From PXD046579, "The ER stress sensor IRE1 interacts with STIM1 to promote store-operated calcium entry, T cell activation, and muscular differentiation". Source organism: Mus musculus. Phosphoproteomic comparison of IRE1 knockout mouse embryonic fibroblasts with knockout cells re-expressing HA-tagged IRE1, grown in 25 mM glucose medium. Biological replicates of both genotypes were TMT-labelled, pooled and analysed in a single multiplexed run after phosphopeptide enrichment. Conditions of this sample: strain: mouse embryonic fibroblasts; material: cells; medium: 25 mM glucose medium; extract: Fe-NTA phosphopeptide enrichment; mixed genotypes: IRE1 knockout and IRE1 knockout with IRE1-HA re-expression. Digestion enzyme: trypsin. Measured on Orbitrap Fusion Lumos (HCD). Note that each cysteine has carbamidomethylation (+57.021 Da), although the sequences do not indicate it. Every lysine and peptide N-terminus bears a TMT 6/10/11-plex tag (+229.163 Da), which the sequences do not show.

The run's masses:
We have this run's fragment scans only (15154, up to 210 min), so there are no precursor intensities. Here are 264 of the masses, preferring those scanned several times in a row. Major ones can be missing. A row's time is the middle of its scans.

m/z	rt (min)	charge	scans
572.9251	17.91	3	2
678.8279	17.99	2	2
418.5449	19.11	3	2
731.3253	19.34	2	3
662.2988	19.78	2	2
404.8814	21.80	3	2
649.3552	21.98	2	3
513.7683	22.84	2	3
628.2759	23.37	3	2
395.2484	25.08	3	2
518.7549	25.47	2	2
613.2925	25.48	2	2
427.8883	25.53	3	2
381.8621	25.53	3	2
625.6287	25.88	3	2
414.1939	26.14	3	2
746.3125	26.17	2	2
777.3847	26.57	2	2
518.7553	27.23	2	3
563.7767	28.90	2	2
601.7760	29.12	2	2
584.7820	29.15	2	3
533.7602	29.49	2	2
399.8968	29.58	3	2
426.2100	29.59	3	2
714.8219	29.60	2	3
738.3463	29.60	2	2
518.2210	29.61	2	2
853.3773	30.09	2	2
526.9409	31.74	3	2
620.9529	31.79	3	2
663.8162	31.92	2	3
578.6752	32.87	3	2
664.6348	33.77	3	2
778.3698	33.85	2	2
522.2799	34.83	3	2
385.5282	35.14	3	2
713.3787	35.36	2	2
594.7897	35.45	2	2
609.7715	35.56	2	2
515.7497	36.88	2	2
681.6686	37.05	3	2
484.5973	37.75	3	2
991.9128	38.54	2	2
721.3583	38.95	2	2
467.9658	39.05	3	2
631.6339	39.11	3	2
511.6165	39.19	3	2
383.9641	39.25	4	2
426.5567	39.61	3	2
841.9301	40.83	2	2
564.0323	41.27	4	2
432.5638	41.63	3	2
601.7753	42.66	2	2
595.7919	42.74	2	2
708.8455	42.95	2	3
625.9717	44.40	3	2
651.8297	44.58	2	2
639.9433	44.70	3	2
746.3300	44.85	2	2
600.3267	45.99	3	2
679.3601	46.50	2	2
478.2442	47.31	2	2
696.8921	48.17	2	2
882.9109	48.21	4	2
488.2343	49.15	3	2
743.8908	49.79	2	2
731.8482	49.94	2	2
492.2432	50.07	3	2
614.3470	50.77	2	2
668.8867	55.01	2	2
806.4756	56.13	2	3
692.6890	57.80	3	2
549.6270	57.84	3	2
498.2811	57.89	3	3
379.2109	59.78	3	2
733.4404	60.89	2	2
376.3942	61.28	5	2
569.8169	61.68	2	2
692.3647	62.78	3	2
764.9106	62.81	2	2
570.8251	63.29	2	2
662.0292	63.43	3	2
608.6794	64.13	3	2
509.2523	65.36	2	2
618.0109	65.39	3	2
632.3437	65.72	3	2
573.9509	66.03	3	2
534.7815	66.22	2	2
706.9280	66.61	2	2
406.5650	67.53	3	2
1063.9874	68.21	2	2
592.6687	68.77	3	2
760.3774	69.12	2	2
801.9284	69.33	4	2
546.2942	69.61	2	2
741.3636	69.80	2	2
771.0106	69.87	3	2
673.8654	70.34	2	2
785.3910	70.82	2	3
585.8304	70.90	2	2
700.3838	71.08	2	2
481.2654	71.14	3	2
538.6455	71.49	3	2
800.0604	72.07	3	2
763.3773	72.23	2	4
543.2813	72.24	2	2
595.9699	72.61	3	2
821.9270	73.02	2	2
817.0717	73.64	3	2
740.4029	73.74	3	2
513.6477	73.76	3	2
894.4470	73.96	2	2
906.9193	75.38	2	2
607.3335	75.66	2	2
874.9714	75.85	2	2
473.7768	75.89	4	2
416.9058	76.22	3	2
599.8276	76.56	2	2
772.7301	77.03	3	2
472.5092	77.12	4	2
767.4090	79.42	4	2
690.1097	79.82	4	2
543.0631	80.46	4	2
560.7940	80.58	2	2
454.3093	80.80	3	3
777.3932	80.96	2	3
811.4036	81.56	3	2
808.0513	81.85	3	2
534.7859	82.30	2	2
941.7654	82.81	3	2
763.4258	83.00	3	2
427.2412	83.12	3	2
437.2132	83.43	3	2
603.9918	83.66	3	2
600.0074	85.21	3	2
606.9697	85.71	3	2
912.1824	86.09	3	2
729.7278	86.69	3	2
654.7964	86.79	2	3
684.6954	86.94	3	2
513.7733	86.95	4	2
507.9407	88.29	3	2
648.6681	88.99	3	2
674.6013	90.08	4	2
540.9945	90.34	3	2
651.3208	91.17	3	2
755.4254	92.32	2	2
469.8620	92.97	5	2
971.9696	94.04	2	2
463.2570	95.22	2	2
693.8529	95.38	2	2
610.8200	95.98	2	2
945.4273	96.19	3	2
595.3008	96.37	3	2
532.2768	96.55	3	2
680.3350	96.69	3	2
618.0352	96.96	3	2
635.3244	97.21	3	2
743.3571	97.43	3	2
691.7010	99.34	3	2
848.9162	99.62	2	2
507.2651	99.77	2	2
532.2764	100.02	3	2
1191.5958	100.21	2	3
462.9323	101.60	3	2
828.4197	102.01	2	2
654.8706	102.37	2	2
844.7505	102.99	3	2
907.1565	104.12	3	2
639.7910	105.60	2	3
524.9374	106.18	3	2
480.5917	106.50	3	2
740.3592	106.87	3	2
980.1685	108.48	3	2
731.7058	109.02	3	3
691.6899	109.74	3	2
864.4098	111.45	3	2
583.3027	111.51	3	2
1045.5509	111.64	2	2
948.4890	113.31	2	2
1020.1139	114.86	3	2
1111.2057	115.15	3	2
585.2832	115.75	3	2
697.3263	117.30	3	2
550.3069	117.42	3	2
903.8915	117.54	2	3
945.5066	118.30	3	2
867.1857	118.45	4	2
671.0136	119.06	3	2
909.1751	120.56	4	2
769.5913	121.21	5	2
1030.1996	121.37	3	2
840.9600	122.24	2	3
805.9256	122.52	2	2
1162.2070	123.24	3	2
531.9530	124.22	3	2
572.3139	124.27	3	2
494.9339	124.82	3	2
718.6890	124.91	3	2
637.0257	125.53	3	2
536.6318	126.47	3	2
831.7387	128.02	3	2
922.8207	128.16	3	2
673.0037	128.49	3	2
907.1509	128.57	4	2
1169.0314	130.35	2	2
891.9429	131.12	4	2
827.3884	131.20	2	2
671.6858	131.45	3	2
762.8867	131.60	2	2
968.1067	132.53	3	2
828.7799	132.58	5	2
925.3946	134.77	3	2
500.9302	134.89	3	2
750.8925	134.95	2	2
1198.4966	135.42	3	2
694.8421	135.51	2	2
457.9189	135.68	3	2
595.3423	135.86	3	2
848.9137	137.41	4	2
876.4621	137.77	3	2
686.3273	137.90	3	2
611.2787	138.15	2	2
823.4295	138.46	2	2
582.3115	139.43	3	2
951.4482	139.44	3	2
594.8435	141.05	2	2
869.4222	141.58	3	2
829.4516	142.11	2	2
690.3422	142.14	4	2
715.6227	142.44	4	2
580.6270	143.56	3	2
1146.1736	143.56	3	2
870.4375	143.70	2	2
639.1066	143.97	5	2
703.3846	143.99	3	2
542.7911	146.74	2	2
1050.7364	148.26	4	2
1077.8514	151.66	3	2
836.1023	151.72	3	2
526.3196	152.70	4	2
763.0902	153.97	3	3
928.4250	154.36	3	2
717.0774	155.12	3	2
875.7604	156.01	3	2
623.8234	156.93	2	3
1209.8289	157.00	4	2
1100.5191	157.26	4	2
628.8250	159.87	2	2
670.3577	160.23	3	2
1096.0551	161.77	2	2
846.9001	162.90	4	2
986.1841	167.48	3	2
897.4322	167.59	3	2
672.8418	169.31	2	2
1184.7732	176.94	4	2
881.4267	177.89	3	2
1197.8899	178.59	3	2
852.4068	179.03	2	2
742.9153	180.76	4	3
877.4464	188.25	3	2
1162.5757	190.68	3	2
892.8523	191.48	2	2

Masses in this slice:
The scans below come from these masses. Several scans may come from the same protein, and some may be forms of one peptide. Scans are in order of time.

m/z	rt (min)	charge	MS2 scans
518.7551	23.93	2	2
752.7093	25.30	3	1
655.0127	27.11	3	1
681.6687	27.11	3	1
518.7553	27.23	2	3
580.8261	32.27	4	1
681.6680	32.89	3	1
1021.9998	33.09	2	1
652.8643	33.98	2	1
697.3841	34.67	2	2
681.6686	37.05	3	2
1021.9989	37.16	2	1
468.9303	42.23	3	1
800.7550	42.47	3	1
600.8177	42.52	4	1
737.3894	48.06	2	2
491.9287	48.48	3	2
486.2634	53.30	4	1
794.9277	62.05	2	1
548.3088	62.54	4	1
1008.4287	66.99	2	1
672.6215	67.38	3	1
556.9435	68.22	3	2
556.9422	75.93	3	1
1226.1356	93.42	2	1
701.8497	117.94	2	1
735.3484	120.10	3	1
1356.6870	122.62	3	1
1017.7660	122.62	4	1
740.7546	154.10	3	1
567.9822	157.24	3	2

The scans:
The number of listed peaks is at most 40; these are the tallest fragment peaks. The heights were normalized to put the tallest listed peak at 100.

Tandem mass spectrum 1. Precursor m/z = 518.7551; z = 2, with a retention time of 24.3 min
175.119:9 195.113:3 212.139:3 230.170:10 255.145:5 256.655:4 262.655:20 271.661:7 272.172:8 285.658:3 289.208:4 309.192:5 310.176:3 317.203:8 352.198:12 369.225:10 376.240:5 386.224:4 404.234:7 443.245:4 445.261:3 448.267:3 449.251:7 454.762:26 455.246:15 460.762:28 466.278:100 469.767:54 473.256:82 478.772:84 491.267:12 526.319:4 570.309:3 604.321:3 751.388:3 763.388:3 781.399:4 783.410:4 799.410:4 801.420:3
Candidates:
* SSS(ph)PPPR (99%)
Fragment matches: {"466.278": "y4", "473.256": "b3-H3PO4", "469.767": "precursor-H3PO4^2", "352.198": "y3-NH3", "230.170": "tag ion", "369.225": "y3", "175.119": "y1", "317.203": "b1", "272.172": "y2", "404.234": "b2", "449.251": "y4-NH3", "255.145": "y2-NH3", "376.240": "a2", "289.208": "a1", "386.224": "b2-H2O", "570.309": "b4-H3PO4", "195.113": "int PP", "448.267": "y4-H2O"}

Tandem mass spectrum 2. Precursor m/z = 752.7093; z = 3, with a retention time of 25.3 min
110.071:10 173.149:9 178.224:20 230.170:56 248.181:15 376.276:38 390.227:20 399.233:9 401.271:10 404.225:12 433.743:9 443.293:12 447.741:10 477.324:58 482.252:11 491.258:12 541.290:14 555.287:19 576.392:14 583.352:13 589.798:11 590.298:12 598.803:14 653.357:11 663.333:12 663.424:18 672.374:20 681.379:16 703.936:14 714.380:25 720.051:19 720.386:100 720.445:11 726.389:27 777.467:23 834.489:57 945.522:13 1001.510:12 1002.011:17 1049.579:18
Candidates:
* GRAS(ph)SHSSQSQGGGSVTK (70%)
* GRASS(ph)HSSQSQGGGSVTK (25%)
The peaks do not settle the modification site.
Fragment matches, taking the likeliest candidate: {"477.324": "y2", "834.489": "y7", "230.170": "tag ion", "376.276": "y1", "777.467": "y6", "555.287": "b9-H3PO4^2", "720.051": "precursor-H3PO4^3", "663.424": "y4", "1049.579": "y9", "576.392": "y3", "598.803": "b10-H3PO4^2", "583.352": "b4-H3PO4", "945.522": "y8-NH3", "491.258": "b8-H3PO4^2", "443.293": "b2", "404.225": "b6-H3PO4^2", "720.445": "y5", "110.071": "imm(H)", "447.741": "b7-H3PO4^2"}

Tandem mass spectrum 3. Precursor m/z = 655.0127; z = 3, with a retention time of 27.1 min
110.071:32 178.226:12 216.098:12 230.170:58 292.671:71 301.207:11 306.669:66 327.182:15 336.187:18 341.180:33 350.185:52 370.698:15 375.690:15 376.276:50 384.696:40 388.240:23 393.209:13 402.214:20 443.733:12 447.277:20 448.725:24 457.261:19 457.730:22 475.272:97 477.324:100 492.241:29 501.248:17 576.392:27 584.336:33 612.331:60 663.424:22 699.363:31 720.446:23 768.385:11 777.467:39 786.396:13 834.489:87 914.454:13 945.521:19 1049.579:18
Candidates:
* ASSHSSQSQGGGSVTK (99%)
Fragment matches: {"477.324": "y2", "475.272": "b3", "834.489": "y7", "306.669": "b4^2", "612.331": "b4", "230.170": "tag ion", "350.185": "b5^2", "376.276": "y1", "384.696": "b6-H2O^2", "777.467": "y6", "341.180": "b5-H2O^2", "584.336": "a4", "110.071": "imm(H)", "699.363": "b5", "492.241": "b8-H2O^2", "576.392": "y3", "448.725": "b7-H2O^2", "720.446": "y5", "388.240": "b2", "663.424": "y4", "457.730": "b7^2", "447.277": "a3", "945.521": "y8-NH3", "457.261": "b3-H2O", "1049.579": "y9", "501.248": "b8^2", "786.396": "b6", "914.454": "b7", "216.098": "int SQ", "301.207": "b1", "768.385": "b6-H2O"}

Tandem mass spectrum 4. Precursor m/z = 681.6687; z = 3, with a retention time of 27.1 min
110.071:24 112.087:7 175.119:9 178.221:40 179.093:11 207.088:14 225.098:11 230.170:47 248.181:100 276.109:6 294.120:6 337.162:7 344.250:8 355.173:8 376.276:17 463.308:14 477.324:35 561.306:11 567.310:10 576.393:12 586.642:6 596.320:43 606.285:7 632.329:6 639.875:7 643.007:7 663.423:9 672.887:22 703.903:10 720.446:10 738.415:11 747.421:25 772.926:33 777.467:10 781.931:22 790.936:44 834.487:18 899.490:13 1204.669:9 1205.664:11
Candidates:
* ASSHS(ph)SQSQGGGSVTK (35%)
* ASS(ph)HSSQSQGGGSVTK (25%)
* AS(ph)SHSSQSQGGGSVTK (15%)
* ASSHSS(ph)QSQGGGSVTK (5%)
The peaks do not settle the modification site.
Fragment matches, taking the likeliest candidate: {"230.170": "tag ion", "477.324": "y2", "110.071": "imm(H)", "834.487": "y7", "376.276": "y1", "576.393": "y3", "777.467": "y6", "720.446": "y5", "663.423": "y4"}

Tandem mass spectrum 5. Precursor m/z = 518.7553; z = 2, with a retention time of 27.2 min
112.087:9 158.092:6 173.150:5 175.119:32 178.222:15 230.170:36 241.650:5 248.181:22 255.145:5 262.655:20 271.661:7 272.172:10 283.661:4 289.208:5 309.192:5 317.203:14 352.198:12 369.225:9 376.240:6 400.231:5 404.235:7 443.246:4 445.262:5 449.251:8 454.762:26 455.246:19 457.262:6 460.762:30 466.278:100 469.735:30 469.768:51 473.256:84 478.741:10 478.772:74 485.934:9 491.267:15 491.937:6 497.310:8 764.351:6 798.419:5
Same precursor as scan 1, but 3 min later. The peaks in common include scan 1's b1, b2, y1, y2, y3 and y4.
Candidates:
* SSS(ph)PPPR (98%)
Fragment matches: {"466.278": "y4", "473.256": "b3-H3PO4", "469.768": "precursor-H3PO4^2", "230.170": "tag ion", "175.119": "y1", "317.203": "b1", "352.198": "y3-NH3", "272.172": "y2", "369.225": "y3", "112.087": "imm(R-NH3)", "449.251": "y4-NH3", "404.235": "b2", "376.240": "a2", "158.092": "y1-NH3", "289.208": "a1", "255.145": "y2-NH3"}

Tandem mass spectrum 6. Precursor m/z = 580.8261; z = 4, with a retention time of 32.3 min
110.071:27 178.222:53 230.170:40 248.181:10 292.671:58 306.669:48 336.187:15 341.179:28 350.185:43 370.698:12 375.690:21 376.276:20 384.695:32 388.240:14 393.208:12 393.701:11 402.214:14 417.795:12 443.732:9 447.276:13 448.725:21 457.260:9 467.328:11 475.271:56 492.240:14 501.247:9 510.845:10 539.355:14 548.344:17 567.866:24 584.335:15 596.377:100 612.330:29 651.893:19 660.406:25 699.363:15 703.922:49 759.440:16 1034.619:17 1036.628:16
Against scan 3, the neutral mass is about 357.26 Da heavier. Recurring here: that scan's b2, b3, b4, b4^2, b5, b5^2, b8^2 and y1.
Candidates:
* ASSHSSQSQGGGSVTKK (99%)
Fragment matches: {"596.377": "y8^2", "475.271": "b3", "703.922": "y10^2", "306.669": "b4^2", "350.185": "b5^2", "230.170": "tag ion", "384.695": "b6-H2O^2", "612.330": "b4", "341.179": "b5-H2O^2", "110.071": "imm(H)", "660.406": "y9^2", "567.866": "y7^2", "448.725": "b7-H2O^2", "376.276": "y1", "651.893": "y9-NH3^2", "759.440": "y11-NH3^2", "699.363": "b5", "584.335": "a4", "388.240": "b2", "539.355": "y6^2", "492.240": "b8-H2O^2", "447.276": "a3", "417.795": "y3^2", "467.328": "y4^2", "393.701": "b6^2", "510.845": "y5^2", "457.260": "b3-H2O", "501.247": "b8^2"}

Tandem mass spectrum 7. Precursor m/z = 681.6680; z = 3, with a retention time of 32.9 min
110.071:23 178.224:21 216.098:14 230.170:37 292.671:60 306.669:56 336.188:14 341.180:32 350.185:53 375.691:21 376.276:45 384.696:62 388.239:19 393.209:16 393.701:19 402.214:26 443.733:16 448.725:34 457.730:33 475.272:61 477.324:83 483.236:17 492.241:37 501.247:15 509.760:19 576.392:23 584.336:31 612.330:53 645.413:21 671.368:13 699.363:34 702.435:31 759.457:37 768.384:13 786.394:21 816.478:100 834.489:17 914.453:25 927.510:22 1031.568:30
Against scan 3, this peptide measures about 79.97 Da heavier. Shared peaks include scan 3's b5^2, b6, b7, b7^2, b8^2, y1, y2 and y3.
Candidates:
* ASSHSSQSQGGGS(ph)VTK (90%)
* ASSHSSQS(ph)QGGGSVTK (5%)
The peaks do not settle the modification site.
Fragment matches, taking the likeliest candidate: {"816.478": "y7-H3PO4", "477.324": "y2", "384.696": "b6-H2O^2", "475.272": "b3", "306.669": "b4^2", "350.185": "b5^2", "612.330": "b4", "376.276": "y1", "759.457": "y6-H3PO4", "230.170": "tag ion", "492.241": "b8-H2O^2", "699.363": "b5", "448.725": "b7-H2O^2", "457.730": "b7^2", "341.180": "b5-H2O^2", "584.336": "a4", "702.435": "y5-H3PO4", "1031.568": "y9-H3PO4", "914.453": "b7", "576.392": "y3", "110.071": "imm(H)", "645.413": "y4-H3PO4", "786.394": "b6", "393.701": "b6^2", "388.239": "b2", "501.247": "b8^2", "216.098": "int SQ", "671.368": "a5", "768.384": "b6-H2O"}

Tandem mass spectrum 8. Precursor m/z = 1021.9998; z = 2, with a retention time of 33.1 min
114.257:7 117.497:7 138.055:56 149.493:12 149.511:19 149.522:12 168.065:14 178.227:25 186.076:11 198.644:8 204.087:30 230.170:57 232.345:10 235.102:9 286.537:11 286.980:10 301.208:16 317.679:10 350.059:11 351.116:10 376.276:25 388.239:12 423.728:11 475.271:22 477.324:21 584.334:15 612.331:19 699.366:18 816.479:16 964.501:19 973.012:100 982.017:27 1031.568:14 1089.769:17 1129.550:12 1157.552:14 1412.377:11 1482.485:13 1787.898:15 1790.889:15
Same neutral mass as scan 7, at another charge and at about the same time. Recurring here: scan 7's b2, b3, b4, b5, y1 and y2.
Candidates:
* ASSHSSQSQGGGS(ph)VTK (95%)
Fragment matches: {"973.012": "precursor-H3PO4^2", "230.170": "tag ion", "376.276": "y1", "475.271": "b3", "477.324": "y2", "612.331": "b4", "699.366": "b5", "301.208": "b1", "816.479": "y7-H3PO4", "584.334": "a4", "1031.568": "y9-H3PO4", "1129.550": "b9", "388.239": "b2"}

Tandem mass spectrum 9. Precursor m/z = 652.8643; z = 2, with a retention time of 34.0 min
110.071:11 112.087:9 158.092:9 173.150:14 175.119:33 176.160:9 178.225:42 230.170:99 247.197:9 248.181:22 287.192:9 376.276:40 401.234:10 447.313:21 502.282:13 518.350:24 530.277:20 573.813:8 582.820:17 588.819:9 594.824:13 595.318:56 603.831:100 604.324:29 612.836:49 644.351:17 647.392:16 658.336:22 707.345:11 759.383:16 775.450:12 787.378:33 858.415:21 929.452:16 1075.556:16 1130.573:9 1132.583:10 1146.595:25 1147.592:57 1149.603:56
Candidates:
* GNEQEAAK (99%)
Fragment matches: {"230.170": "tag ion", "376.276": "y1", "787.378": "b5", "518.350": "y3", "658.336": "b4", "858.415": "b6", "447.313": "y2", "530.277": "b3", "644.351": "precursor-NH3^2", "759.383": "a5", "929.452": "b7", "647.392": "y4", "502.282": "a3", "775.450": "y5", "401.234": "b2", "287.192": "b1"}

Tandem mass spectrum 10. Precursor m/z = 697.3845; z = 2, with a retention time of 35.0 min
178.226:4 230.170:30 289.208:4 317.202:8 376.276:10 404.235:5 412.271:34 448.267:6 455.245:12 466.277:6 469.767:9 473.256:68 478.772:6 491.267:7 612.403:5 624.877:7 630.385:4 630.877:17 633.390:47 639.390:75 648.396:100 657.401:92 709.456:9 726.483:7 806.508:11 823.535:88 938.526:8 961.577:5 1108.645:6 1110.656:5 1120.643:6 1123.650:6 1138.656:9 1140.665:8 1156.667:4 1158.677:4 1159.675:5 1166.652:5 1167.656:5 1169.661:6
Against scan 5, this peptide measures about 357.26 Da heavier. Shared peaks include that scan's b1 and b2. Shifted by that mass: scan 5's y3 to 726.483 (y4 here), y4 to 823.535 (y5 here).
Candidates:
* SSS(ph)PPPRK (99%)
Fragment matches: {"648.396": "precursor-H3PO4^2", "823.535": "y5", "473.256": "b3-H3PO4", "412.271": "y5^2", "230.170": "tag ion", "806.508": "y5-NH3", "376.276": "y1", "709.456": "y4-NH3", "317.202": "b1", "726.483": "y4", "448.267": "int PPPR", "612.403": "y3-NH3", "404.235": "b2", "289.208": "a1"}

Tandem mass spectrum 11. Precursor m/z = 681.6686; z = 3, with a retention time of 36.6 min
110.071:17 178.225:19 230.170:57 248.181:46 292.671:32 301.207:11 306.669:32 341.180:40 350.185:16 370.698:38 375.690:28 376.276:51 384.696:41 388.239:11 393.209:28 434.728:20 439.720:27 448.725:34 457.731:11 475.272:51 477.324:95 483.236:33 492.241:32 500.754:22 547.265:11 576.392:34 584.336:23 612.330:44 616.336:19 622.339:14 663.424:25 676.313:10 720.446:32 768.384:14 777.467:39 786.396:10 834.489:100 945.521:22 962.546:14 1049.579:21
Candidates:
* ASSHS(ph)SQSQGGGSVTK (50%)
* ASSHSS(ph)QSQGGGSVTK (40%)
* ASSHSSQS(ph)QGGGSVTK (5%)
The peaks do not settle the modification site.
Fragment matches, taking the likeliest candidate: {"834.489": "y7", "477.324": "y2", "230.170": "tag ion", "376.276": "y1", "475.272": "b3", "612.330": "b4", "384.696": "b6-H3PO4^2", "341.180": "b5-H3PO4^2", "777.467": "y6", "448.725": "b7-H3PO4^2", "576.392": "y3", "720.446": "y5", "492.241": "b8-H3PO4^2", "306.669": "b4^2", "663.424": "y4", "584.336": "a4", "945.521": "y8-NH3", "1049.579": "y9", "110.071": "imm(H)", "768.384": "b6-H3PO4", "962.546": "y8", "388.239": "b2", "301.207": "b1"}

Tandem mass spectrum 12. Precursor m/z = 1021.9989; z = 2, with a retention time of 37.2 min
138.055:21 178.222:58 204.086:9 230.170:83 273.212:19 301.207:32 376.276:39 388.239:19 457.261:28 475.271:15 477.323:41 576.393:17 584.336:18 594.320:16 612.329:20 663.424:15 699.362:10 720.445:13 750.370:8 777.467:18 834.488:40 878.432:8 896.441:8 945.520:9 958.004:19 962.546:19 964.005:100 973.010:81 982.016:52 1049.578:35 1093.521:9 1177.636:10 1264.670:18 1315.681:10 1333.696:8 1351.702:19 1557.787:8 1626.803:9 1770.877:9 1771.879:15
Same neutral mass as scan 7, at another charge, but 4 min later. A modification may sit on another residue here, which would move the fragments between the two sites. The peaks in common include that scan's b2, b3, b4, b5, y1, y2 and y3.
Candidates:
* ASSHSS(ph)QSQGGGSVTK (65%)
* ASSHS(ph)SQSQGGGSVTK (35%)
The peaks do not settle the modification site.
Fragment matches, taking the likeliest candidate: {"230.170": "tag ion", "973.010": "precursor-H3PO4^2", "477.323": "y2", "834.488": "y7", "376.276": "y1", "1049.578": "y9", "301.207": "b1", "457.261": "b3-H2O", "612.329": "b4", "273.212": "a1", "388.239": "b2", "962.546": "y8", "584.336": "a4", "777.467": "y6", "576.393": "y3", "594.320": "b4-H2O", "475.271": "b3", "663.424": "y4", "720.445": "y5", "699.362": "b5", "1177.636": "y10", "945.520": "y8-NH3", "896.441": "b7-H3PO4", "1557.787": "y14-H3PO4", "1333.696": "y12-H3PO4"}

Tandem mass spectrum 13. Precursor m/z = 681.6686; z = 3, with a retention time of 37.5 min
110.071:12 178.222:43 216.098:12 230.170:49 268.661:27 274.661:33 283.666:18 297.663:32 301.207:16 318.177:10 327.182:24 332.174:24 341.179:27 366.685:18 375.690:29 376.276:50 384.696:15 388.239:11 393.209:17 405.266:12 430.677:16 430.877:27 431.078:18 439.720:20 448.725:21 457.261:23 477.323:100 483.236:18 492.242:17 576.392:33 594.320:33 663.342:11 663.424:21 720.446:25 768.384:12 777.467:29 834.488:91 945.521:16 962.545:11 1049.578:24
Same neutral mass as scan 8, in a different charge state, but 4 min later. A modification may sit on another residue here, which would move the fragments between the two sites. The peaks in common include that scan's b1, b2, y1 and y2.
Candidates:
* ASS(ph)HSSQSQGGGSVTK (90%)
* ASSHS(ph)SQSQGGGSVTK (5%)
The peaks do not settle the modification site.
Fragment matches, taking the likeliest candidate: {"477.323": "y2", "834.488": "y7", "376.276": "y1", "230.170": "tag ion", "576.392": "y3", "594.320": "b4-H3PO4", "297.663": "b4-H3PO4^2", "777.467": "y6", "341.179": "b5-H3PO4^2", "720.446": "y5", "1049.578": "y9", "457.261": "b3-H3PO4", "448.725": "b7-H3PO4^2", "663.424": "y4", "492.242": "b8-H3PO4^2", "945.521": "y8-NH3", "301.207": "b1", "384.696": "b6-H3PO4^2", "216.098": "int SQ", "768.384": "b6-H3PO4", "110.071": "imm(H)", "388.239": "b2", "962.545": "y8"}

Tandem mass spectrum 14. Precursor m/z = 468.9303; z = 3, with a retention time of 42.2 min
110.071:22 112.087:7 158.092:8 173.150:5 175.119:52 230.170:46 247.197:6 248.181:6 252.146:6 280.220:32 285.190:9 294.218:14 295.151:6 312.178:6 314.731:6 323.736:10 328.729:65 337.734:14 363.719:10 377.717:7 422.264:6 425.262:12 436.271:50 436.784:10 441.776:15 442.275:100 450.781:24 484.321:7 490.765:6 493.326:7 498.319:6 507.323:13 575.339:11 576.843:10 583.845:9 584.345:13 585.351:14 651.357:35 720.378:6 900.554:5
Candidates:
* KS(ph)PEIHR (99%)
Fragment matches: {"328.729": "b2-H3PO4^2", "175.119": "y1", "436.271": "precursor-H3PO4^3", "230.170": "tag ion", "651.357": "y5", "110.071": "imm(H)", "441.776": "b4-H3PO4^2", "294.218": "b1^2", "425.262": "y3", "158.092": "y1-NH3", "377.717": "b2^2", "112.087": "imm(R-NH3)", "720.378": "y6-H3PO4", "490.765": "b4^2", "312.178": "y2", "295.151": "y2-NH3", "498.319": "b5-H3PO4^2"}

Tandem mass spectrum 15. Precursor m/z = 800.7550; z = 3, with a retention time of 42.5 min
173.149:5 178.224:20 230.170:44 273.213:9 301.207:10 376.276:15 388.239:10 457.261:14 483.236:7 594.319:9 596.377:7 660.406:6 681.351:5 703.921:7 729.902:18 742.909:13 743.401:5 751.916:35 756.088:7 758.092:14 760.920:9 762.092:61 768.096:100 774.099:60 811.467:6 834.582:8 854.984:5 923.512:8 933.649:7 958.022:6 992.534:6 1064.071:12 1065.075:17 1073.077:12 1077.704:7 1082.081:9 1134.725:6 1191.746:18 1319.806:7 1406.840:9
Compared with scan 6, this peptide measures about 79.97 Da heavier. Shared peaks include scan 6's b2, y1, y8^2, y9^2 and y10^2.
Candidates:
* ASS(ph)HSSQSQGGGSVTKK (95%)
Fragment matches: {"768.096": "precursor-H3PO4^3", "230.170": "tag ion", "1191.746": "y8", "376.276": "y1", "457.261": "b3-H3PO4", "301.207": "b1", "388.239": "b2", "1406.840": "y10", "273.213": "a1", "594.319": "b4-H3PO4", "834.582": "y3", "923.512": "y14^2", "703.921": "y10^2", "596.377": "y8^2", "1319.806": "y9", "933.649": "y4", "1077.704": "y6", "1134.725": "y7", "660.406": "y9^2", "958.022": "y15-H3PO4^2", "811.467": "y12^2", "854.984": "y13^2", "681.351": "b5-H3PO4"}

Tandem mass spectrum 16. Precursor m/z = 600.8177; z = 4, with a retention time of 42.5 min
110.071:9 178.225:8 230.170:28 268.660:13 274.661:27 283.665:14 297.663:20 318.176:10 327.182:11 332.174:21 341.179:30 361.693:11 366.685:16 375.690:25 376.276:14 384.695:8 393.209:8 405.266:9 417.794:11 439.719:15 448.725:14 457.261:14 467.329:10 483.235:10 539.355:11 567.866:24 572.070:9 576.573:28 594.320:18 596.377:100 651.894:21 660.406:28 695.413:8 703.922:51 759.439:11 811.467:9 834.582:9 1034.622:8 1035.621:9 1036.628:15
Candidates:
* AS(ph)SHSSQSQGGGSVTKK (50%)
* ASS(ph)HSSQSQGGGSVTKK (45%)
The peaks do not settle the modification site.
Fragment matches, taking the likeliest candidate: {"596.377": "y8^2", "703.922": "y10^2", "341.179": "b5-H3PO4^2", "230.170": "tag ion", "660.406": "y9^2", "567.866": "y7^2", "651.894": "y9-NH3^2", "297.663": "b4-H3PO4^2", "594.320": "b4-H3PO4", "448.725": "b7-H3PO4^2", "376.276": "y1", "457.261": "b3-H3PO4", "417.794": "y3^2", "759.439": "y11-NH3^2", "539.355": "y6^2", "467.329": "y4^2", "811.467": "y12^2", "110.071": "imm(H)", "834.582": "y3", "384.695": "b6-H3PO4^2", "695.413": "y10-NH3^2"}

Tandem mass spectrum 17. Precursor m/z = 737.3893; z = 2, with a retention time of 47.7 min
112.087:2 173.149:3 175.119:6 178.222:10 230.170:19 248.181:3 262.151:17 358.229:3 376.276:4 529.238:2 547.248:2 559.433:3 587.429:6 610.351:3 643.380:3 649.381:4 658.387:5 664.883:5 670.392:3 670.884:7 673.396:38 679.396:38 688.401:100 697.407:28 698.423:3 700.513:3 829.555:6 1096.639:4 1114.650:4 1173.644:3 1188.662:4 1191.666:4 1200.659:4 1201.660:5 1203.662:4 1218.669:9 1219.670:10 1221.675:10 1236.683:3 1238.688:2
Candidates:
* KLES(ph)SESR (55%)
* KLESS(ph)ESR (45%)
The peaks do not settle the modification site.
Fragment matches, taking the likeliest candidate: {"688.401": "precursor-H3PO4^2", "230.170": "tag ion", "262.151": "y2", "175.119": "y1", "587.429": "b1", "829.555": "b3", "1114.650": "b6-H3PO4", "700.513": "b2", "559.433": "a1", "547.248": "y5-H3PO4", "112.087": "imm(R-NH3)"}

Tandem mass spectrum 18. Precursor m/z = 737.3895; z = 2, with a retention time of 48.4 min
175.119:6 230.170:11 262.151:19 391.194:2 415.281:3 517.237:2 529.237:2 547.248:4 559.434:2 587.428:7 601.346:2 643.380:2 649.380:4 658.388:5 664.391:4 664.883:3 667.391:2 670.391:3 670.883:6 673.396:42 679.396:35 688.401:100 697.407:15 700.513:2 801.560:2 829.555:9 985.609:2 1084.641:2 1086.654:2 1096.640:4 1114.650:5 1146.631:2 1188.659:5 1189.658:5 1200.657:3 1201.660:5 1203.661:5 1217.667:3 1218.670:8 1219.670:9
Candidates:
* KLES(ph)SESR (50%)
* KLESS(ph)ESR (50%)
The peaks do not settle the modification site.
Fragment matches, taking the likeliest candidate: {"688.401": "precursor-H3PO4^2", "262.151": "y2", "230.170": "tag ion", "829.555": "b3", "587.428": "b1", "175.119": "y1", "1114.650": "b6-H3PO4", "547.248": "y5-H3PO4", "559.434": "a1", "601.346": "b7-H3PO4^2", "391.194": "y3", "700.513": "b2", "801.560": "a3", "985.609": "b5-H3PO4"}

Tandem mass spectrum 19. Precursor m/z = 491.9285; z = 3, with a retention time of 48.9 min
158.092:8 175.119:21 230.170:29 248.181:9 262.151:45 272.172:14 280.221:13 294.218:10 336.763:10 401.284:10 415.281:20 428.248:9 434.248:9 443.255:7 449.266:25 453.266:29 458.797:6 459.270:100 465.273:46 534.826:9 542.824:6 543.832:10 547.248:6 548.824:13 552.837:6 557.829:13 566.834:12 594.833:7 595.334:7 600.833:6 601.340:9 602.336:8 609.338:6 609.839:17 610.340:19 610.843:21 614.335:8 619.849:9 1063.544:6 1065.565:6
Candidates:
* KLESS(ph)ESR (75%)
* KLESSES(ph)R (15%)
* KLES(ph)SESR (5%)
The peaks do not settle the modification site.
Fragment matches, taking the likeliest candidate: {"459.270": "precursor-H3PO4^3", "262.151": "y2", "230.170": "tag ion", "175.119": "y1", "415.281": "b3^2", "557.829": "b6-H3PO4^2", "294.218": "b1^2", "601.340": "b7-H3PO4^2", "158.092": "y1-NH3", "547.248": "y5-H3PO4", "458.797": "b4^2"}

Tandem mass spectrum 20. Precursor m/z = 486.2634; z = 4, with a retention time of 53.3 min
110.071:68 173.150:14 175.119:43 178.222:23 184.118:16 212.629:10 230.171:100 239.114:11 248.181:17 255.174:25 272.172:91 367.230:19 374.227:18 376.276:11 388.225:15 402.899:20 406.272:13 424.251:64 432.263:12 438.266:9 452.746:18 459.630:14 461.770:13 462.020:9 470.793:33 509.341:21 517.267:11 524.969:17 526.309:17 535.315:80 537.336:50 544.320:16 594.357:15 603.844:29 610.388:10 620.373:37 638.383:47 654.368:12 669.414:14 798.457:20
Candidates:
* HGLTHEELKS(ph)PR (99%)
Fragment matches: {"230.171": "tag ion", "272.172": "y2", "535.315": "y7-H3PO4^2", "110.071": "imm(H)", "424.251": "b2", "537.336": "b3", "638.383": "b4", "175.119": "y1", "620.373": "b4-H2O", "470.793": "y6-H3PO4^2", "603.844": "y8-H3PO4^2", "509.341": "a3", "367.230": "b1", "452.746": "b6^2", "184.118": "b1^2", "388.225": "b5^2", "461.770": "precursor-H3PO4^4", "406.272": "y5-H3PO4^2", "654.368": "y9-H3PO4^2", "517.267": "b7^2", "239.114": "int TH", "610.388": "a4", "212.629": "b2^2", "462.020": "precursor-H3PO4^4 iso1"}

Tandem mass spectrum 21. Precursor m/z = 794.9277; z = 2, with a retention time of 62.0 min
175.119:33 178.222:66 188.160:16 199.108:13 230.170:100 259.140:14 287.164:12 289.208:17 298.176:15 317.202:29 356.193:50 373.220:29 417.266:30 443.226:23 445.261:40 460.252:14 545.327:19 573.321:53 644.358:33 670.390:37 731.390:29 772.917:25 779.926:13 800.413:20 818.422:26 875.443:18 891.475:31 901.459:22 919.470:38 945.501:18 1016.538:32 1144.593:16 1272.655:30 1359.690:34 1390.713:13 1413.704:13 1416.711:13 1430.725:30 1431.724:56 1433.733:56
Candidates:
* SGAQASSTPLSPTR (99%)
Fragment matches: {"230.170": "tag ion", "573.321": "b4", "356.193": "y3-NH3", "445.261": "b3", "919.470": "b8", "670.390": "y6", "175.119": "y1", "644.358": "b5", "891.475": "a8", "1272.655": "y13", "417.266": "a3", "373.220": "y3", "731.390": "b6", "317.202": "b1", "818.422": "b7", "443.226": "y4-NH3", "901.459": "b8-H2O", "800.413": "b7-H2O", "545.327": "a4", "945.501": "y9", "289.208": "a1", "1144.593": "y11", "298.176": "int PLS", "259.140": "y2-NH3", "460.252": "y4", "199.108": "int TP"}

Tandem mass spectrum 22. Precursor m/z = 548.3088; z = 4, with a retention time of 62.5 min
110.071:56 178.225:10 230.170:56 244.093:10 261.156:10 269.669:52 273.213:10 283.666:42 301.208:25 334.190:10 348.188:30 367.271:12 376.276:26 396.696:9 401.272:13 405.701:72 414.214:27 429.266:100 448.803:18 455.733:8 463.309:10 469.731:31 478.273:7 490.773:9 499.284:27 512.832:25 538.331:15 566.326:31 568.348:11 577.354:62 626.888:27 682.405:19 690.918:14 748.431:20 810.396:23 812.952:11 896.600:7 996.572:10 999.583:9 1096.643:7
Candidates:
* AQHEDQVEQYKK (99%)
Fragment matches: {"429.266": "b2", "405.701": "b5^2", "577.354": "y5^2", "230.170": "tag ion", "110.071": "imm(H)", "283.666": "b3^2", "469.731": "b6^2", "566.326": "b3", "348.188": "b4^2", "499.284": "y8^3", "626.888": "y6^2", "376.276": "y1", "301.208": "b1", "512.832": "y4^2", "810.396": "b5", "748.431": "y8^2", "682.405": "y7-NH3^2", "448.803": "y3^2", "538.331": "a3", "690.918": "y7^2", "401.272": "a2", "367.271": "y2^2", "568.348": "y5-H2O^2", "812.952": "y9^2", "244.093": "int DQ", "273.213": "a1", "396.696": "b5-H2O^2", "896.600": "y3"}

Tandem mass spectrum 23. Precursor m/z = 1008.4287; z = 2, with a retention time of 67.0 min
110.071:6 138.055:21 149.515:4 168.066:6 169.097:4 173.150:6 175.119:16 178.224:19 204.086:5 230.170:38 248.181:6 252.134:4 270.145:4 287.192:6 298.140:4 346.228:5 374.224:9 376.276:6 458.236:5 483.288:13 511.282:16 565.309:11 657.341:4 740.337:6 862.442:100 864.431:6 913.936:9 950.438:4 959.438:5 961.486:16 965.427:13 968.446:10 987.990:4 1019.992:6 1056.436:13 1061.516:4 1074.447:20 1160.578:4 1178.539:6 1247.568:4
Candidates:
* GSHCS(ph)GSGDPAEYNLR (95%)
Fragment matches: {"862.442": "y7", "230.170": "tag ion", "175.119": "y1", "511.282": "b3", "1056.436": "b9-H3PO4", "483.288": "a3", "565.309": "y4", "374.224": "b2", "287.192": "b1", "740.337": "b5-H3PO4", "110.071": "imm(H)", "1178.539": "y11", "346.228": "a2", "959.438": "precursor-H3PO4^2", "169.097": "int PA", "1247.568": "y12-H3PO4", "298.140": "int PAE"}

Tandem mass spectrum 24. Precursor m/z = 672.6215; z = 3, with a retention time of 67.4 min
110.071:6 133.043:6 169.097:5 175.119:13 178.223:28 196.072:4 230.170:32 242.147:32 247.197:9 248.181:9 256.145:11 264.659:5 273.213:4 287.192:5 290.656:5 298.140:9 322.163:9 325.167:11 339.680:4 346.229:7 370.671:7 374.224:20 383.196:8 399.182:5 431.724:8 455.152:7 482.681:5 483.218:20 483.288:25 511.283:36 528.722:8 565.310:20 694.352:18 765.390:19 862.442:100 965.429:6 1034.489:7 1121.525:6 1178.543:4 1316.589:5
Same neutral mass as scan 23, in a different charge state and at about the same time. Recurring here: that scan's b1, b2, b3, y1, y4, y7 and y11.
Candidates:
* GSHCS(ph)GSGDPAEYNLR (99%)
Fragment matches: {"862.442": "y7", "511.283": "b3", "230.170": "tag ion", "483.288": "a3", "374.224": "b2", "565.310": "y4", "765.390": "y6", "694.352": "y5", "175.119": "y1", "256.145": "b3^2", "298.140": "int PAE", "528.722": "b9-H3PO4^2", "383.196": "y6^2", "431.724": "y7^2", "346.229": "a2", "1034.489": "y9", "370.671": "b5-H3PO4^2", "1121.525": "y10", "133.043": "imm(C(cam))", "110.071": "imm(H)", "287.192": "b1", "399.182": "b6-H3PO4^2", "482.681": "b7-H2O^2", "169.097": "int PA", "1178.543": "y11"}

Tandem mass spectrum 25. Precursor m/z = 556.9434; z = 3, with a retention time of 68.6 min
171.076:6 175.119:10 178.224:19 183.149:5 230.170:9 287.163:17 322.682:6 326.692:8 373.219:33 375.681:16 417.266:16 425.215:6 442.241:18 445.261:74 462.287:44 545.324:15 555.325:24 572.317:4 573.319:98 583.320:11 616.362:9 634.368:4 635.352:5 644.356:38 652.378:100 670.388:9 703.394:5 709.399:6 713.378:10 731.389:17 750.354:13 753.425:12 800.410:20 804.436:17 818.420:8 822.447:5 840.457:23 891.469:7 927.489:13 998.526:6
Relative to scan 21, this peptide measures about 79.97 Da heavier. Shared peaks include scan 21's b3, b4, b5, b6, b7, y1 and y3. Moved by the same mass: that scan's y6 to 750.354.
Candidates:
* SGAQASSTPLS(ph)PTR (98%)
Fragment matches: {"652.378": "y6-H3PO4", "573.319": "b4", "445.261": "b3", "644.356": "b5", "373.219": "y3", "555.325": "y5-H3PO4", "840.457": "y8-H3PO4", "800.410": "b7-H2O", "442.241": "y4-H3PO4", "731.389": "b6", "417.266": "a3", "375.681": "y6^2", "545.324": "a4", "927.489": "y9-H3PO4", "750.354": "y6", "753.425": "y7-H3PO4", "713.378": "b6-H2O", "175.119": "y1", "616.362": "a5", "230.170": "tag ion", "326.692": "y6-H3PO4^2", "818.420": "b7", "703.394": "a6"}

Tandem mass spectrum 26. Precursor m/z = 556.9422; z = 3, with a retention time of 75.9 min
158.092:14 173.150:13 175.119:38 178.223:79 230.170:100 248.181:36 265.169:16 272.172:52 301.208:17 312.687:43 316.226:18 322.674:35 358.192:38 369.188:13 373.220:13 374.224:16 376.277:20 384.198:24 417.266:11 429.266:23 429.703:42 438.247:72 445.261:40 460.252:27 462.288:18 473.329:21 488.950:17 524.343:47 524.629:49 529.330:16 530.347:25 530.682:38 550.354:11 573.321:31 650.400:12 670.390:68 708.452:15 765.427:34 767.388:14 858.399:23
Candidates:
* SGAQAS(ph)STPLSPTR (45%)
* SGAQASS(ph)TPLSPTR (25%)
* SGAQASST(ph)PLSPTR (25%)
The peaks do not settle the modification site.
Fragment matches, taking the likeliest candidate: {"230.170": "tag ion", "670.390": "y6", "445.261": "b3", "175.119": "y1", "573.321": "b4", "460.252": "y4", "374.224": "b2", "158.092": "y1-NH3", "373.220": "y3", "417.266": "a3"}

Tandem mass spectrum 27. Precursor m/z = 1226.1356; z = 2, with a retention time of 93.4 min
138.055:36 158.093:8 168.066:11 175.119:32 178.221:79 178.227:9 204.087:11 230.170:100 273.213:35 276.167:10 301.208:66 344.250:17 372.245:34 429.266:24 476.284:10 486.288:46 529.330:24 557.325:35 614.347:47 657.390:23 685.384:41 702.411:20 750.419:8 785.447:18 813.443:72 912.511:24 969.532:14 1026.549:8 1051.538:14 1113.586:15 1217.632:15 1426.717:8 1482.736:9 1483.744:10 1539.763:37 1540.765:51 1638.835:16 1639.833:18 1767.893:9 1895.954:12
Candidates:
* AAGGAGAQVGGSISSGSSASSVTVTR (99%)
Fragment matches: {"230.170": "tag ion", "813.443": "b8", "301.208": "b1", "1540.765": "y17 iso1", "614.347": "b6", "486.288": "b4", "685.384": "b7", "1539.763": "y17", "273.213": "a1", "557.325": "b5", "372.245": "b2", "175.119": "y1", "912.511": "b9", "429.266": "b3", "529.330": "a5", "657.390": "a7", "1639.833": "y18 iso1", "785.447": "a8", "344.250": "a2", "1638.835": "y18", "1113.586": "b12", "1217.632": "precursor-NH3^2", "969.532": "b10", "1051.538": "y11", "476.284": "y4", "1483.744": "y16 iso1", "276.167": "y2", "1482.736": "y16", "1026.549": "b11", "158.093": "y1-NH3"}

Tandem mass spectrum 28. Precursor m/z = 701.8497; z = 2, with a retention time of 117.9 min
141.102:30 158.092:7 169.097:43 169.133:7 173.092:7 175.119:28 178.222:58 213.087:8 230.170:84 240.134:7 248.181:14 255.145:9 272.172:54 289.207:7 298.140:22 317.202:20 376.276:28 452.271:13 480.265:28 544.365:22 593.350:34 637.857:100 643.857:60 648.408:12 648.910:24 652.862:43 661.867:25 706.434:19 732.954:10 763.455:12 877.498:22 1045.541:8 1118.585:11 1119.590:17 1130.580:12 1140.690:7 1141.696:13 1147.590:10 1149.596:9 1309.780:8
Candidates:
* SYLLGNSS(ph)PR (95%)
Fragment matches: {"230.170": "tag ion", "272.172": "y2", "652.862": "precursor-H3PO4^2", "593.350": "b3", "175.119": "y1", "480.265": "b2", "877.498": "b6", "317.202": "b1", "706.434": "b4", "452.271": "a2", "763.455": "b5", "255.145": "y2-NH3", "289.207": "a1", "158.092": "y1-NH3"}

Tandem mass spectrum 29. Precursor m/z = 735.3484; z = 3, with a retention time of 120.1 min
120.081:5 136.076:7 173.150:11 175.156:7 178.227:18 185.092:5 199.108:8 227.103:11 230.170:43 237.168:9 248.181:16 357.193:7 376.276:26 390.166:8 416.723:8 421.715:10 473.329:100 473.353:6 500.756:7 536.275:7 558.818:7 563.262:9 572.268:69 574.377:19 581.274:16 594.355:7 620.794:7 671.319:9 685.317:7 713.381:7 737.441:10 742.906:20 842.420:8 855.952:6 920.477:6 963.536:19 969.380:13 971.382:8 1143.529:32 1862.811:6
Candidates:
* S(ph)REEEWDPEYTPK (99%)
Fragment matches: {"473.329": "y2", "572.268": "b7-H3PO4^2", "230.170": "tag ion", "1143.529": "b7-H3PO4", "376.276": "y1", "963.536": "y6", "574.377": "y3", "227.103": "int PE", "737.441": "y4", "421.715": "b5-H3PO4^2", "237.168": "y2^2", "199.108": "int TP", "842.420": "b5-H3PO4", "390.166": "int PEY", "357.193": "b4-H3PO4^2", "136.076": "imm(Y)", "620.794": "b8-H3PO4^2", "685.317": "b9-H3PO4^2", "713.381": "b4-H3PO4"}

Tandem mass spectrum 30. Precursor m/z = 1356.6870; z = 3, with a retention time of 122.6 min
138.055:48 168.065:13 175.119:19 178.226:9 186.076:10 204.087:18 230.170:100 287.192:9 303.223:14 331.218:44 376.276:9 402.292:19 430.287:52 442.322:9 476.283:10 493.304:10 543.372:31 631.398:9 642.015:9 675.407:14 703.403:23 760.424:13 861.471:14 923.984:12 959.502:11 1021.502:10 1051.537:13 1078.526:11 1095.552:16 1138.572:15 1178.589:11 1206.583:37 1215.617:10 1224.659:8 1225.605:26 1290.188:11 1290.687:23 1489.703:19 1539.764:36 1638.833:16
Compared with scan 27, the neutral mass is about 1616.78 Da heavier. Shared peaks include that scan's y1, y4, y11, y17 and y18.
Candidates:
* TVLCGTCGQPADKAAGGAGAQVGGSISSGSSASSVTVTR (99%)
Fragment matches: {"230.170": "tag ion", "430.287": "b2", "331.218": "b1", "1206.583": "b9", "1539.764": "y17", "543.372": "b3", "1225.605": "y13", "703.403": "b4", "1290.687": "y27^2 iso1", "402.292": "a2", "1489.703": "b12", "175.119": "y1", "1638.833": "y18", "1138.572": "y12", "861.471": "b6", "303.223": "a1", "675.407": "a4", "760.424": "b5", "1051.537": "y11", "923.984": "b13^2", "1290.188": "y27^2", "959.502": "b14^2", "1078.526": "b8", "1178.589": "a9", "1021.502": "b7", "1215.617": "b21^2", "476.283": "y4"}

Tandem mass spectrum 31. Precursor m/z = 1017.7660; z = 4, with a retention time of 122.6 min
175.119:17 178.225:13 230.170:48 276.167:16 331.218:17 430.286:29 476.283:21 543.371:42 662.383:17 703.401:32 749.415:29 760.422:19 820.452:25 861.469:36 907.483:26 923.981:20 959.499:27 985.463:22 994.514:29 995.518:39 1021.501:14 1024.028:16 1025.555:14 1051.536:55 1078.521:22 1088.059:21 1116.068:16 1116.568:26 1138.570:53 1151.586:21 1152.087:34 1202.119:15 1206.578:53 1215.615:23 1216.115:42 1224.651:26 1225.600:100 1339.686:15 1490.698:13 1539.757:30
Same neutral mass as scan 30, at another charge and at about the same time. The peaks in common include that scan's b14^2, b21^2, y1, y4, y11, y12, y13 and y17.
Candidates:
* TVLCGTCGQPADKAAGGAGAQVGGSISSGSSASSVTVTR (99%)
Fragment matches: {"1225.600": "y13", "1051.536": "y11", "1138.570": "y12", "1206.578": "b9", "230.170": "tag ion", "543.371": "b3", "1216.115": "b21^2 iso1", "861.469": "b6", "1152.087": "b20^2 iso1", "703.401": "b4", "1539.757": "y17", "430.286": "b2", "749.415": "y7", "994.514": "y10", "959.499": "b14^2", "1116.568": "b19^2 iso1", "907.483": "y9", "820.452": "y8", "1215.615": "b21^2", "1078.521": "b8", "476.283": "y4", "1151.586": "b20^2", "923.981": "b13^2", "760.422": "b5", "331.218": "b1", "662.383": "y6", "175.119": "y1", "276.167": "y2", "1116.068": "b19^2", "1021.501": "b7"}

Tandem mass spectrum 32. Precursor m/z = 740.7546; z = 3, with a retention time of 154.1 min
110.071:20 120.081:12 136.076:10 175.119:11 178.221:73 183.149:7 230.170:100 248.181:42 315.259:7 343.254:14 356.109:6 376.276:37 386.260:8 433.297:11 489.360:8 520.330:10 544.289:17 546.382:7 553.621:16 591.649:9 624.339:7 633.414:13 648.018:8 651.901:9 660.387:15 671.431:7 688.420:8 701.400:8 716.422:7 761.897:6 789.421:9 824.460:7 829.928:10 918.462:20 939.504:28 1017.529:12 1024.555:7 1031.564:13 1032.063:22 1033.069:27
Candidates:
* ITESEEVVSREVSGIK (99%)
Fragment matches: {"230.170": "tag ion", "376.276": "y1", "939.504": "y15^2", "918.462": "b6", "343.254": "b1", "633.414": "y4", "1017.529": "b7", "651.901": "y10^2", "789.421": "b5", "489.360": "y2", "716.422": "y11^2", "315.259": "a1", "824.460": "y13^2", "546.382": "y3"}

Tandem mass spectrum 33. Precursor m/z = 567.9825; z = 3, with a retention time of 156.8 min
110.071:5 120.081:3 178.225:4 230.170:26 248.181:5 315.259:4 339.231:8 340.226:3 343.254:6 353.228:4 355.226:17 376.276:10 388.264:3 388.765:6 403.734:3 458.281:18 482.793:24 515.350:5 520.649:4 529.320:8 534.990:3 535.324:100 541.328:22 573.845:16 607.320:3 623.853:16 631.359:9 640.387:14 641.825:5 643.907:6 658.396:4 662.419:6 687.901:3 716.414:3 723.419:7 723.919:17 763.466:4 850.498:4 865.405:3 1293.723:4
Candidates:
* IDIS(ph)PSTFRK (98%)
Fragment matches: {"535.324": "precursor-H3PO4^3", "230.170": "tag ion", "482.793": "y6^2", "458.281": "b2", "573.845": "y8-H3PO4^2", "640.387": "b4-H3PO4", "376.276": "y1", "631.359": "y9-H3PO4^2", "343.254": "b1", "662.419": "y3-NH3", "515.350": "y2-NH3", "315.259": "a1", "763.466": "y4-NH3", "850.498": "y5-NH3", "120.081": "imm(F)", "340.226": "y3^2"}

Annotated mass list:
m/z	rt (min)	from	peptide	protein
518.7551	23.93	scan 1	SSS(ph)PPPR	Thrap3 (or a close relative)
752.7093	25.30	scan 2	GRAS(ph)SHSSQSQGGGSVTK (site uncertain)	Lmna
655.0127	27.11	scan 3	ASSHSSQSQGGGSVTK	Lmna
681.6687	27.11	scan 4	ASSHS(ph)SQSQGGGSVTK (site uncertain)	Lmna
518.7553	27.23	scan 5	SSS(ph)PPPR	Thrap3 (or a close relative)
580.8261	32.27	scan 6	ASSHSSQSQGGGSVTKK	Lmna
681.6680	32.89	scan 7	ASSHSSQSQGGGS(ph)VTK (site uncertain)	Lmna
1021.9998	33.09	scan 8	ASSHSSQSQGGGS(ph)VTK	Lmna
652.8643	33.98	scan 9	GNEQEAAK	Thrap3
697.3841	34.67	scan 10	SSS(ph)PPPRK	Thrap3
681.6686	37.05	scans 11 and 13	ASS(ph)HSSQSQGGGSVTK (site uncertain)	Lmna
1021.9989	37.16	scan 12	ASSHSS(ph)QSQGGGSVTK (site uncertain)	Lmna
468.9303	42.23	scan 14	KS(ph)PEIHR	Thrap3 (or a close relative)
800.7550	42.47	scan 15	ASS(ph)HSSQSQGGGSVTKK	Lmna
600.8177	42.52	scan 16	AS(ph)SHSSQSQGGGSVTKK (site uncertain)	Lmna
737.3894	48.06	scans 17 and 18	KLES(ph)SESR (site uncertain)	Lmna
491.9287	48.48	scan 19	KLESS(ph)ESR (site uncertain)	Lmna
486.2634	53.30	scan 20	HGLTHEELKS(ph)PR	Thrap3
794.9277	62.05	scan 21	SGAQASSTPLSPTR	Lmna
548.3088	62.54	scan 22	AQHEDQVEQYKK	Lmna
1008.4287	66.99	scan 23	GSHCS(ph)GSGDPAEYNLR	Lmna
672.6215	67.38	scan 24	GSHCS(ph)GSGDPAEYNLR	Lmna
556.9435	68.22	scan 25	SGAQASSTPLS(ph)PTR	Lmna
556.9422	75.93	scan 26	SGAQAS(ph)STPLSPTR (site uncertain)	Lmna
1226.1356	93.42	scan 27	AAGGAGAQVGGSISSGSSASSVTVTR	Lmna
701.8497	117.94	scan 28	SYLLGNSS(ph)PR	Lmna
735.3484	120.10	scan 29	S(ph)REEEWDPEYTPK	Thrap3
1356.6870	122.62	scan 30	TVLCGTCGQPADKAAGGAGAQVGGSISSGSSASSVTVTR	Lmna
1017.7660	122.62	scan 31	TVLCGTCGQPADKAAGGAGAQVGGSISSGSSASSVTVTR	Lmna
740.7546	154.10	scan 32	ITESEEVVSREVSGIK	Lmna
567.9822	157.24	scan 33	IDIS(ph)PSTFRK	Thrap3

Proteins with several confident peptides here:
- Scans 1, 5, 9, 10, 14, 20, 29 and 33: 7 peptides of Thyroid hormone receptor-associated protein 3 (Thrap3, Q569Z6). These scans cover residues 530-537, 658-665, 668-674, 676-697 and 860-872 of its 951 residues. 2 of the peptides could also come from a close relative.
- Scans 2, 3, 4, 6, 7, 8, 11, 12, 13, 15, 16, 17, 18, 19, 21, 22, 23, 24, 25, 26, 27, 28, 30, 31 and 32: 11 peptides of Prelamin-A/C (Lmna, P48678). These scans cover residues 12-25, 63-78, 250-261, 400-418, 420-427, 569-584, 587-625 and 646-655 of its 665 residues.